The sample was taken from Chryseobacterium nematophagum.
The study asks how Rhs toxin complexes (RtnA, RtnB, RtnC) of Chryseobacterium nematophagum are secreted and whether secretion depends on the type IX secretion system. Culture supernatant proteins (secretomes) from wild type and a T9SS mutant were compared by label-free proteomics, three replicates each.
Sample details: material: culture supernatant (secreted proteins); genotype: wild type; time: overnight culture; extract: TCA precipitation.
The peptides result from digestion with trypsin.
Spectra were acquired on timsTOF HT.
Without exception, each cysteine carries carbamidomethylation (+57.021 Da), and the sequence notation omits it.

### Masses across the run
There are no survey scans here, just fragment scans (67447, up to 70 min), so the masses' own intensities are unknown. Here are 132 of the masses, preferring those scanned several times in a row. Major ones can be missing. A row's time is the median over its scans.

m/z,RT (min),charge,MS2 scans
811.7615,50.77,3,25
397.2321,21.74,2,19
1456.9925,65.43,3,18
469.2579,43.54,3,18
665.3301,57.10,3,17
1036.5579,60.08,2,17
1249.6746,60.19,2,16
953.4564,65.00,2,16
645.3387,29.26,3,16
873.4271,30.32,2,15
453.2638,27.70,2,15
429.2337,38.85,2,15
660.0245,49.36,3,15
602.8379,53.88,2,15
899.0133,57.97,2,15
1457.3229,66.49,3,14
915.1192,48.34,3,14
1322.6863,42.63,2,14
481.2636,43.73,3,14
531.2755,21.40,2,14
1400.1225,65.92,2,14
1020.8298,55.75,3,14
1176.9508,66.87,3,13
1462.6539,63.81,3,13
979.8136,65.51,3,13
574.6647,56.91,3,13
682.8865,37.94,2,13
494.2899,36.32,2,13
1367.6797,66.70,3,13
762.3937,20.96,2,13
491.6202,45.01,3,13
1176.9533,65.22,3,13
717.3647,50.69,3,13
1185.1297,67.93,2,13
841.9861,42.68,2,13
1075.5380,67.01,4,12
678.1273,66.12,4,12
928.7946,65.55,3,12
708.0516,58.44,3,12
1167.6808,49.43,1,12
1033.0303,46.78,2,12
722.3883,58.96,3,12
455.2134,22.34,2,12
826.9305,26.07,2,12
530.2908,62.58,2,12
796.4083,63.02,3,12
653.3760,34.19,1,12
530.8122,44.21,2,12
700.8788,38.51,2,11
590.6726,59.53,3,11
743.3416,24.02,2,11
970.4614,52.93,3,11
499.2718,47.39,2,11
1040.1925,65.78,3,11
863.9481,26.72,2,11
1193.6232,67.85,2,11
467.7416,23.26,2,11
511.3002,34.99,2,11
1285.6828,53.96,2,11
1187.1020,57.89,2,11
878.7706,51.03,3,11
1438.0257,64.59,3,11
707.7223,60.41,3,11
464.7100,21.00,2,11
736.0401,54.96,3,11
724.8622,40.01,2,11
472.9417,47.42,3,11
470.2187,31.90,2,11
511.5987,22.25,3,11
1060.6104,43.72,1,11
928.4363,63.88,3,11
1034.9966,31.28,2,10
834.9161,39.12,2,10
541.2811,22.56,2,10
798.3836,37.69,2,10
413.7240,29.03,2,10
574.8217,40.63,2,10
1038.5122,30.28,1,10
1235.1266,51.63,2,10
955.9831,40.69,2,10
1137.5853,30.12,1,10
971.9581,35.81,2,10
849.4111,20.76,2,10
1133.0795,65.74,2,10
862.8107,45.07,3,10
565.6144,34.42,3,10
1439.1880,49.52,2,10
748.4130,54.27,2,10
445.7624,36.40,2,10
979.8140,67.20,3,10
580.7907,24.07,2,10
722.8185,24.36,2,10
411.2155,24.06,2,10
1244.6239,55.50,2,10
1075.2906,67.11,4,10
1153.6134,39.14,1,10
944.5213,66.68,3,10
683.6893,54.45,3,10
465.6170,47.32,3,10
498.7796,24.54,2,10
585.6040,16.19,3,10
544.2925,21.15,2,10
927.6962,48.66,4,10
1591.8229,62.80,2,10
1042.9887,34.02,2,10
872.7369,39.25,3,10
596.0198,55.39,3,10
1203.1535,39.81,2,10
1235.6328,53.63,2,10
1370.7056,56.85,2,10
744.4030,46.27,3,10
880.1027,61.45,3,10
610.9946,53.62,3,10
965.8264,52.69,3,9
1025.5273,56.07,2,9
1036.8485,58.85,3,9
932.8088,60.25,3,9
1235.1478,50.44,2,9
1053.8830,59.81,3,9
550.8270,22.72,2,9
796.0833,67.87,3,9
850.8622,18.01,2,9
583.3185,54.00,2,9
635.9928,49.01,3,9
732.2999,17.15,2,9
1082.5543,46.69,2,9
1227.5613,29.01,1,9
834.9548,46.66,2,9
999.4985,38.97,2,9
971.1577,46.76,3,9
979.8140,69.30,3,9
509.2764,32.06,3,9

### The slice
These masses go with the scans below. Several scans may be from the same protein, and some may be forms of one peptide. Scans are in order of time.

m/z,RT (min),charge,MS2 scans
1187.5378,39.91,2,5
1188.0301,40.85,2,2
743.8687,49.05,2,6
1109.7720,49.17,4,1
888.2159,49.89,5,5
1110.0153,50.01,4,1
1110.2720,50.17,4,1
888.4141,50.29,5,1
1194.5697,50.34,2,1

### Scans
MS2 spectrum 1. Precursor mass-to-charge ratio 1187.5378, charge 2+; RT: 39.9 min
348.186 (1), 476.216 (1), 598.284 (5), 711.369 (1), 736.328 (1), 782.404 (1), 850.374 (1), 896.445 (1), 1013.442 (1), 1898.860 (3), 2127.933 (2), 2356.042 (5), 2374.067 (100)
Ions assigned: 348.186 -> y_4, 476.216 -> b_4, 598.284 -> y_6, 711.369 -> y_7, 736.328 -> b_6, 782.404 -> y_8, 850.374 -> b_7, 896.445 -> y_9, 1013.442 -> b_8, 1898.860 -> y_17, 2127.933 -> y_19, 2374.067 -> precursor
Putative peptide: FVNDPYNYNSTYNAISYSGGK
P(correct): 99%
Alternative assignments: nothing close
From: Metalloprotease (D1632_01470, A0A3M7LD28)

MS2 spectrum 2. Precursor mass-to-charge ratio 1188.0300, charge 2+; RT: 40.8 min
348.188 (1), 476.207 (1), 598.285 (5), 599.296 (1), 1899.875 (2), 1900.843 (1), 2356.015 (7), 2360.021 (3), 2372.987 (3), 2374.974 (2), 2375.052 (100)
Ions assigned: 348.188 -> y_4, 476.207 -> b_4, 598.285 -> y_6, 1899.875 -> y_17, 2375.052 -> precursor
Putative peptide: FVNDPYN(+0.98)YNSTYNAISYSGGK
P(correct): 15%
Alternative assignments: FVNDPYNYNSTYN(+0.98)AISYSGGK (15%); FVNDPYNYN(+0.98)STYNAISYSGGK (15%)
Positional isomers that this scan does not fully resolve.
From: Metalloprotease (D1632_01470, A0A3M7LD28), if the peptide is right

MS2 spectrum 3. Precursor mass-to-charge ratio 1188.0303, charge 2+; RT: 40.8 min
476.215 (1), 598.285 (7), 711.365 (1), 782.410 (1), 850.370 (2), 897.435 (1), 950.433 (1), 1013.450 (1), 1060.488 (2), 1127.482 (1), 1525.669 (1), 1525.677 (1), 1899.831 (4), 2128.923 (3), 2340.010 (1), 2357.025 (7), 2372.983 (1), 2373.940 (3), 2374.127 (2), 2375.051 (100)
Against scan 1, this peptide measures about 0.98 Da heavier. Shared peaks include that scan's b_4, b_7, b_8, y_6, y_7 and y_8. Shifted by that mass: scan 1's y_9 to 897.435, y_17 to 1899.831, y_19 to 2128.923.
Ions assigned: 476.215 -> b_4, 598.285 -> y_6, 711.365 -> y_7, 782.410 -> y_8, 850.370 -> b_7, 897.435 -> y_9, 950.433 -> y_17^2+, 1013.450 -> b_8, 1060.488 -> y_10, 1127.482 -> b_9, 1525.677 -> y_14, 1899.831 -> y_17, 2128.923 -> y_19, 2375.051 -> precursor
Putative peptide: FVNDPYNYNSTYN(+0.98)AISYSGGK
P(correct): 99%
Alternative assignments: nothing close
From: Metalloprotease (D1632_01470, A0A3M7LD28)

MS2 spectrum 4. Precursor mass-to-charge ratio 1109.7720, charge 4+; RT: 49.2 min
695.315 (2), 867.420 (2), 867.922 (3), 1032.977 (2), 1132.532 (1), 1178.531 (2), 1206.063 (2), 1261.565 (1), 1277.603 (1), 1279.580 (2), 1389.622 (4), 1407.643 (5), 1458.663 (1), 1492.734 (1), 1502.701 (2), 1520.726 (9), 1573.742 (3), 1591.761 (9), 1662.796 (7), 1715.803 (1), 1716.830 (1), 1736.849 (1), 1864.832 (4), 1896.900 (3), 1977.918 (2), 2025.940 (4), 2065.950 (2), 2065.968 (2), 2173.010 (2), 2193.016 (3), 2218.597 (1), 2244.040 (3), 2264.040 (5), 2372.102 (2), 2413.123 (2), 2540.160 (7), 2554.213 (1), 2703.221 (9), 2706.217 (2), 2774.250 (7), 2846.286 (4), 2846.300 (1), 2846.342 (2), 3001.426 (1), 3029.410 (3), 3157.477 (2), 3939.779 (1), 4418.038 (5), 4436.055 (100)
Ions assigned: 695.315 -> b_12-H2O^2+, 867.420 -> b_16^2+, 867.922 -> b_16^2+ 13C, 1032.977 -> y_19^2+, 1132.532 -> y_21^2+, 1178.531 -> b_10, 1206.063 -> y_22^2+, 1261.565 -> b_11-H2O, 1277.603 -> b_23-H2O^2+, 1279.580 -> b_11, 1389.622 -> b_12-H2O, 1407.643 -> b_12, 1458.663 -> y_27^2+, 1492.734 -> a_13, 1502.701 -> b_13-H2O, 1520.726 -> b_13, 1573.742 -> b_14-H2O, 1591.761 -> b_14, 1662.796 -> b_15, 1864.832 -> y_17, 1896.900 -> b_17, 1977.918 -> y_18, 2025.940 -> b_18, 2173.010 -> b_19, 2193.016 -> y_20, 2244.040 -> b_20, 2264.040 -> y_21, 2372.102 -> b_21, 2540.160 -> y_23, 2554.213 -> b_23-H2O, 2703.221 -> y_24, 2774.250 -> y_25, 3029.410 -> y_28, 3157.477 -> y_29, 3939.779 -> b_36, 4436.055 -> precursor
Putative peptide: RPNGYNQSNFTQIAAAYEFAQSIGDYSTNSPNHHGTPPQR
P(correct): 90%
Alternative assignments: nothing close
From: Metalloprotease (D1632_01470, A0A3M7LD28)

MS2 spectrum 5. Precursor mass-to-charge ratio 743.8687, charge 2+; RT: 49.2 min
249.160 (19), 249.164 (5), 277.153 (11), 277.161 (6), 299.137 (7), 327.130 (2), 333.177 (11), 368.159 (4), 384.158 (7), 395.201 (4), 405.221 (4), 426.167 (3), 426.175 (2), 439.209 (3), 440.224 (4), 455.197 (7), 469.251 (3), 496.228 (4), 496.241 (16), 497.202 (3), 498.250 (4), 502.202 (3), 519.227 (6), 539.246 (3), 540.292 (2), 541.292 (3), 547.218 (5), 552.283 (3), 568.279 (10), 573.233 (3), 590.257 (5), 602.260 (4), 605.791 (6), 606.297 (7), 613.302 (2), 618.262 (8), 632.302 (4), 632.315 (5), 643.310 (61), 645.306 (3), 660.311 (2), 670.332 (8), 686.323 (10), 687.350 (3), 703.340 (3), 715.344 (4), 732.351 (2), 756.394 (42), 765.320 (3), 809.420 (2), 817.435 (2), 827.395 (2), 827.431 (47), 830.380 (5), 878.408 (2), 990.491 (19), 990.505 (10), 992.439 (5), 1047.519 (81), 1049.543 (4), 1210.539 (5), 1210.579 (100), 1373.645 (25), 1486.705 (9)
Ions assigned: 249.160 -> a_2, 277.153 -> b_2, 333.177 -> y_3, 384.158 -> internal YYG, 426.167 -> internal FYD, 440.224 -> b_3, 455.197 -> internal YGYA, 496.241 -> y_4, 497.202 -> internal FYDA, 547.218 -> internal YYGY, 605.791 -> y_10^2+, 606.297 -> y_10^2+ 13C, 643.310 -> y_5, 660.311 -> b_5, 756.394 -> y_6, 809.420 -> y_7-H2O, 827.431 -> y_7, 990.491 -> y_8, 1047.519 -> y_9, 1210.579 -> y_10, 1373.645 -> y_11
Putative peptide: IYYGYAIFYDAK
P(correct): 99%
Alternative assignments: nothing close
From: Metalloprotease (D1632_01470, A0A3M7LD28)

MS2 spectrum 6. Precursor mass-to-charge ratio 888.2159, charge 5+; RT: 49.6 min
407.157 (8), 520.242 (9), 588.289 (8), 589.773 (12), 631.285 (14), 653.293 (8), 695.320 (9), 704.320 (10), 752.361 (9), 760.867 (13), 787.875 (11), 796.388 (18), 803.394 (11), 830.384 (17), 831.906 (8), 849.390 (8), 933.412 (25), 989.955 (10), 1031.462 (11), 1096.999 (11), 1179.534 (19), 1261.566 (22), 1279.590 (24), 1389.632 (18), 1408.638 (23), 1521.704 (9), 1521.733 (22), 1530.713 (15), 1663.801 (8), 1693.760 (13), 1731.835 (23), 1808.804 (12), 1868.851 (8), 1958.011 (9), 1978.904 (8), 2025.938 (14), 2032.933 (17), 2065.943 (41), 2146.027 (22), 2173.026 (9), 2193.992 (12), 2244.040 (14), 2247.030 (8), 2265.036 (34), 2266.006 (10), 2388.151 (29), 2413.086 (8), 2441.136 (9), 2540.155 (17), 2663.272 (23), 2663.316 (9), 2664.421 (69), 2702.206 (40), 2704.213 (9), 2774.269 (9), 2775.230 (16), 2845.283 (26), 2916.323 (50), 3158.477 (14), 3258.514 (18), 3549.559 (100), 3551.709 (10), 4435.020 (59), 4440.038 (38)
Ions assigned: 588.289 -> b_5, 589.773 -> b_10^2+, 631.285 -> b_11-H2O^2+, 695.320 -> b_12-H2O^2+, 704.320 -> b_12^2+, 752.361 -> b_13-NH3^2+, 760.867 -> b_13^2+, 787.875 -> b_14-NH3^2+, 796.388 -> b_14^2+, 830.384 -> b_7, 831.906 -> b_15^2+, 933.412 -> y_17^2+, 989.955 -> y_18^2+, 1031.462 -> b_9, 1261.566 -> b_11-H2O, 1279.590 -> b_11, 1389.632 -> b_12-H2O, 1530.713 -> y_14, 1693.760 -> y_15, 1808.804 -> y_16, 1978.904 -> y_18, 2025.938 -> b_18, 2065.943 -> y_19, 2173.026 -> b_19, 2193.992 -> y_20, 2244.040 -> b_20, 2247.030 -> y_21-H2O, 2265.036 -> y_21, 2441.136 -> b_22-H2O, 2704.213 -> y_24, 2775.230 -> y_25, 3158.477 -> y_29
Putative peptide: RPNGYNQSNFTQIAAAYEFAQSIGDYSTNSPNHHGTPPQ(+0.98)R
P(correct): 35%
Alternative assignments: RPNGYNQSNFTQIAAAYEFAQSIGDYSTN(+0.98)SPNHHGTPPQR (25%); RPNGYNQSNFTQIAAAYEFAQSIGDYSTNSPN(+0.98)HHGTPPQR (20%)
Positional isomers that this scan does not fully resolve.
From: Metalloprotease (D1632_01470, A0A3M7LD28)

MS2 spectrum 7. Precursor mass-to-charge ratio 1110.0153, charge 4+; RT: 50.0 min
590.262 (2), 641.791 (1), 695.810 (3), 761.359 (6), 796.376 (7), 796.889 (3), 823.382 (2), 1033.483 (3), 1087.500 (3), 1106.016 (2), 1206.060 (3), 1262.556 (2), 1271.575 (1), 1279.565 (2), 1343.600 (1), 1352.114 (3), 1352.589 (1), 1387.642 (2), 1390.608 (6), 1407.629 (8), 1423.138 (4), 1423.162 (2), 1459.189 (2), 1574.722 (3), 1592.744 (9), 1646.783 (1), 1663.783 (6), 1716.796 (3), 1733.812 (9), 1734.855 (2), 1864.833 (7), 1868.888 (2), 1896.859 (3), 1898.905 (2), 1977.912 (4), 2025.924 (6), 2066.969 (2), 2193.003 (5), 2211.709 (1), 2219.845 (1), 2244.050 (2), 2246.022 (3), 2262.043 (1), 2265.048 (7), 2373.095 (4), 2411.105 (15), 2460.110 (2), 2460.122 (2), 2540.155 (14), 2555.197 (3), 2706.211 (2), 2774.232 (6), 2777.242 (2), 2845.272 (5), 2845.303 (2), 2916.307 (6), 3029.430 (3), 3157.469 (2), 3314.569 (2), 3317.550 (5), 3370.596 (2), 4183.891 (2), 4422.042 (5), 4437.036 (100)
Compared with scan 4, this peptide measures about 0.97 Da heavier. Shared peaks include that scan's y_17, y_18, y_20, y_22^2+, y_23, y_25, y_28 and y_29. Shifted by that mass: scan 4's b_14 to 1592.744, b_15 to 1663.783, b_21 to 2373.095.
Ions assigned: 590.262 -> b_10^2+, 695.810 -> b_12-H2O^2+, 761.359 -> b_13^2+, 823.382 -> b_15-H2O^2+, 1087.500 -> b_19^2+, 1206.060 -> y_22^2+, 1262.556 -> b_11-H2O, 1343.600 -> y_24-NH3^2+, 1352.114 -> y_24^2+, 1387.642 -> y_25^2+, 1390.608 -> b_12-H2O, 1423.138 -> y_26^2+, 1574.722 -> b_14-H2O, 1592.744 -> b_14, 1663.783 -> b_15, 1716.796 -> b_16-H2O, 1864.833 -> y_17, 1977.912 -> y_18, 2025.924 -> y_37-H2O^2+, 2193.003 -> y_20, 2246.022 -> y_21-H2O, 2373.095 -> b_21, 2411.105 -> y_22, 2460.122 -> b_22, 2540.155 -> y_23, 2555.197 -> b_23-H2O, 2774.232 -> y_25, 2845.303 -> y_26, 2916.307 -> y_27, 3029.430 -> y_28, 3157.469 -> y_29, 4183.891 -> y_38, 4437.036 -> precursor
Putative peptide: RPN(+0.98)GYNQSNFTQIAAAYEFAQSIGDYSTNSPNHHGTPPQR
P(correct): 60%
Alternative assignments: RPNGYNQ(+0.98)SNFTQIAAAYEFAQSIGDYSTNSPNHHGTPPQR (10%); RPNGYN(+0.98)QSNFTQIAAAYEFAQSIGDYSTNSPNHHGTPPQR (10%); RPNGYNQSN(+0.98)FTQIAAAYEFAQSIGDYSTNSPNHHGTPPQR (5%)
Positional isomers that this scan does not fully resolve.
From: Metalloprotease (D1632_01470, A0A3M7LD28)

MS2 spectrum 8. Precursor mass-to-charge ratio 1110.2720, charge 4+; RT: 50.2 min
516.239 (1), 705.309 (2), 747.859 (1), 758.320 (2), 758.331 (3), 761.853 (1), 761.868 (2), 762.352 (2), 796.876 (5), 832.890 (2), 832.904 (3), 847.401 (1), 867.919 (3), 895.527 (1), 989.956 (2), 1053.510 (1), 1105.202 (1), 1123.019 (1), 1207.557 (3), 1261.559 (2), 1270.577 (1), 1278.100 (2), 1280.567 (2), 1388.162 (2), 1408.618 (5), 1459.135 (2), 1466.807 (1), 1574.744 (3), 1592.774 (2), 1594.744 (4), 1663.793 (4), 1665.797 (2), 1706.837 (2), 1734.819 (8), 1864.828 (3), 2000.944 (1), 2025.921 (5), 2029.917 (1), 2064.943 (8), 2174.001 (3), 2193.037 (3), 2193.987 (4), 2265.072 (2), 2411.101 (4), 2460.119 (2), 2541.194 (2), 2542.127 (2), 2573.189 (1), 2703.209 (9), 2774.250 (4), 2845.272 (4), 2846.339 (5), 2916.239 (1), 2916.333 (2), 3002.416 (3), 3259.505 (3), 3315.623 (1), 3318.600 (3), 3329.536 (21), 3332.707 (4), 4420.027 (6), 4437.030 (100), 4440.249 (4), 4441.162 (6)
Ions assigned: 796.876 -> b_14^2+, 847.401 -> y_23^3+, 867.919 -> b_16^2+, 1123.019 -> b_20^2+, 1261.559 -> b_34^3+, 1270.577 -> y_23^2+, 1278.100 -> b_23-H2O^2+, 1280.567 -> b_11, 1408.618 -> b_12, 1574.744 -> b_14-H2O, 1592.774 -> b_14, 1663.793 -> b_15, 1734.819 -> b_16, 1864.828 -> y_17, 2025.921 -> y_37-H2O^2+, 2064.943 -> y_19, 2174.001 -> b_19, 2193.037 -> y_20, 2411.101 -> y_22, 2460.119 -> b_22, 2573.189 -> b_23, 2703.209 -> y_24, 2774.250 -> y_25, 2845.272 -> y_26, 2916.333 -> y_27, 4437.030 -> precursor
Putative peptide: RPN(+0.98)GYNQSNFTQIAAAYEFAQSIGDYSTNSPNHHGTPPQR at M+1
P(correct): 90%
Alternative assignments: nothing close
From: Metalloprotease (D1632_01470, A0A3M7LD28)

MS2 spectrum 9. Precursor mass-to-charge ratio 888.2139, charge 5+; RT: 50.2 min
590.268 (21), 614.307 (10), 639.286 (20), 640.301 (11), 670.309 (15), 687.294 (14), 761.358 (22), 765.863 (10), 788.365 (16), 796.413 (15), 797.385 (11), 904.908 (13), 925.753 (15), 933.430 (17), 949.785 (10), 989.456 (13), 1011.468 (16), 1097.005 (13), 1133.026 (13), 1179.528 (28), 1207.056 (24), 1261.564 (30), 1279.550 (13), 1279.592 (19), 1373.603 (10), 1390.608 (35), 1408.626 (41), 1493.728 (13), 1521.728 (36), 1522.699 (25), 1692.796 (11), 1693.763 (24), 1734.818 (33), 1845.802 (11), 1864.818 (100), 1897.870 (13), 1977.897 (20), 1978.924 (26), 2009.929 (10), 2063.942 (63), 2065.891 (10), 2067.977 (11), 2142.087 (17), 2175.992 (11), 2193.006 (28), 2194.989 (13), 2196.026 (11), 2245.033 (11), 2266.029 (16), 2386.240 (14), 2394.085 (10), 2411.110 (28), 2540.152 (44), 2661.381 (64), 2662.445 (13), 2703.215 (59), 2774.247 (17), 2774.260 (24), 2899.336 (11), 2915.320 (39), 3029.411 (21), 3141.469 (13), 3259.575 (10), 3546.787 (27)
Compared with scan 4, this peptide measures about 0.97 Da heavier. Recurring here: that scan's b_11, y_17, y_18, y_20, y_23, y_24, y_25 and y_28. Shifted by that mass: scan 4's b_12 to 1408.626, b_13 to 1521.728, b_17 to 1897.870, b_20 to 2245.033.
Ions assigned: 614.307 -> y_11^2+, 640.301 -> b_11^2+, 761.358 -> b_13^2+, 788.365 -> b_14-NH3^2+, 989.456 -> y_18^2+, 1097.005 -> y_20^2+, 1261.564 -> b_34^3+, 1279.592 -> b_11, 1390.608 -> b_12-H2O, 1408.626 -> b_12, 1521.728 -> b_13, 1692.796 -> y_15, 1734.818 -> b_16, 1864.818 -> y_17, 1897.870 -> b_17, 1977.897 -> y_18, 2175.992 -> y_20-NH3, 2193.006 -> y_20, 2245.033 -> b_20, 2394.085 -> y_22-NH3, 2411.110 -> y_22, 2540.152 -> y_23, 2703.215 -> y_24, 2774.260 -> y_25, 2899.336 -> y_27-NH3, 3029.411 -> y_28, 3141.469 -> y_29-NH3
Putative peptide: RPNGYNQSNFTQ(+0.98)IAAAYEFAQSIGDYSTNSPNHHGTPPQR
P(correct): 50%
Alternative assignments: RPN(+0.98)GYNQSNFTQIAAAYEFAQSIGDYSTNSPNHHGTPPQR (25%)
Positional isomers that this scan does not fully resolve.
From: Metalloprotease (D1632_01470, A0A3M7LD28), if the peptide is right

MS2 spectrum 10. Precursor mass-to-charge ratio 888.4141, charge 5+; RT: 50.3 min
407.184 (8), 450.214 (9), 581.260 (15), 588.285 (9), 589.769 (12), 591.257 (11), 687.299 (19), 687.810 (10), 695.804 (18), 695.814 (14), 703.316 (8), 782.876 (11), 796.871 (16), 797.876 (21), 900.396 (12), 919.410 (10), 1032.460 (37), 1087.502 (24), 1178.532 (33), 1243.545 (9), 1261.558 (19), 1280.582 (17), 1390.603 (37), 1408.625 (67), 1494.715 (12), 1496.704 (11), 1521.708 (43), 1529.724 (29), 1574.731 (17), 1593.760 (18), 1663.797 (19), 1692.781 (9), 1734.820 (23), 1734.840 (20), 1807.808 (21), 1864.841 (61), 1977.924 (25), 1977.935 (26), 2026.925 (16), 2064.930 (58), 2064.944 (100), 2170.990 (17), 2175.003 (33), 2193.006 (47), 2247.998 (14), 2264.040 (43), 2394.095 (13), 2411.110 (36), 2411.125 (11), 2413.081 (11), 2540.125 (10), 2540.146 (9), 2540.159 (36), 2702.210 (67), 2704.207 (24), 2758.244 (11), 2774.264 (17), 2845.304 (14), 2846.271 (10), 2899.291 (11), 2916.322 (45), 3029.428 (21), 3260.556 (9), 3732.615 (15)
Ions assigned: 407.184 -> b_7-NH3^2+, 450.214 -> b_8-H2O^2+, 581.260 -> b_10-NH3^2+, 588.285 -> b_5, 589.769 -> b_10^2+, 695.814 -> b_12-H2O^2+, 796.871 -> b_14^2+, 900.396 -> b_8-NH3, 1087.502 -> b_19^2+, 1178.532 -> b_10, 1261.558 -> b_34^3+, 1280.582 -> b_35^3+, 1390.603 -> b_12-H2O, 1408.625 -> b_12, 1521.708 -> b_13, 1529.724 -> y_14, 1574.731 -> b_14-H2O, 1663.797 -> b_15, 1692.781 -> y_15, 1734.820 -> b_16, 1807.808 -> y_16, 1864.841 -> y_17, 1977.924 -> y_18, 2026.925 -> b_18, 2064.944 -> y_19, 2175.003 -> y_20-H2O, 2193.006 -> y_20, 2264.040 -> y_21, 2394.095 -> y_22-NH3, 2411.110 -> y_22, 2540.159 -> y_23, 2774.264 -> y_25, 2845.304 -> y_26, 2899.291 -> y_27-NH3, 2916.322 -> y_27, 3029.428 -> y_28
Putative peptide: RPNGYNQSNFTQ(+0.98)IAAAYEFAQSIGDYSTNSPNHHGTPPQR at M+1
P(correct): 90%
Alternative assignments: nothing close
From: Metalloprotease (D1632_01470, A0A3M7LD28)

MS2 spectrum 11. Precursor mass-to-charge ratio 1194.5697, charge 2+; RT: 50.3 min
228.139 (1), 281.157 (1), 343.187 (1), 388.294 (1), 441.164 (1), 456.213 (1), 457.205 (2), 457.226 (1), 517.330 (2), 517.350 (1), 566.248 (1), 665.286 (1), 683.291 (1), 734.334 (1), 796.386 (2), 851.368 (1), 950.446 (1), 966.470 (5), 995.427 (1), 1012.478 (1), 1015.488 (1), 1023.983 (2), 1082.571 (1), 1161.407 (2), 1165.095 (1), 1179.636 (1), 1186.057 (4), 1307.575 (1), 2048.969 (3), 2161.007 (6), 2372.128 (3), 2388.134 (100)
Ions assigned: 388.294 -> y_3, 457.205 -> b_4, 517.330 -> y_4, 665.286 -> b_6-H2O, 683.291 -> b_6, 796.386 -> b_7, 966.470 -> y_16^2+, 995.427 -> b_9-NH3, 1023.983 -> y_17^2+, 1082.571 -> y_9, 1186.057 -> precursor-NH3^2+, 2161.007 -> y_18, 2388.134 -> precursor
Putative peptide: NINN(+0.98)PEIDTYMSSYIDELKK
P(correct): 85%
Alternative assignments: nothing close
From: Metalloprotease (D1632_01470, A0A3M7LD28)

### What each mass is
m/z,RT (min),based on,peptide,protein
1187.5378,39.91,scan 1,FVNDPYNYNSTYNAISYSGGK,Metalloprotease (A0A3M7LD28)
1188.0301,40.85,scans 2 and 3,FVNDPYNYNSTYN(+0.98)AISYSGGK,Metalloprotease (A0A3M7LD28)
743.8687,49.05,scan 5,IYYGYAIFYDAK,Metalloprotease (A0A3M7LD28)
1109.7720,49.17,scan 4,RPNGYNQSNFTQIAAAYEFAQSIGDYSTNSPNHHGTPPQR,Metalloprotease (A0A3M7LD28)
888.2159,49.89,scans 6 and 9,RPNGYNQSNFTQ(+0.98)IAAAYEFAQSIGDYSTNSPNHHGTPPQR (uncertain),"Metalloprotease (A0A3M7LD28), if the peptide is right"
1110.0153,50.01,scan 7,RPN(+0.98)GYNQSNFTQIAAAYEFAQSIGDYSTNSPNHHGTPPQR (site uncertain),Metalloprotease (A0A3M7LD28)
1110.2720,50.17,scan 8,RPN(+0.98)GYNQSNFTQIAAAYEFAQSIGDYSTNSPNHHGTPPQR at M+1,Metalloprotease (A0A3M7LD28)
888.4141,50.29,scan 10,RPNGYNQSNFTQ(+0.98)IAAAYEFAQSIGDYSTNSPNHHGTPPQR at M+1,Metalloprotease (A0A3M7LD28)
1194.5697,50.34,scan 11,NINN(+0.98)PEIDTYMSSYIDELKK,Metalloprotease (A0A3M7LD28)

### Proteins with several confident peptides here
- Scans 1, 3, 4, 5, 6, 7, 8, 10 and 11: 4 peptides of Metalloprotease (D1632_01470, A0A3M7LD28). These scans cover residues 98-130, 181-220 and 261-280 of its 295 residues. Scans 2 and 9 may belong here too.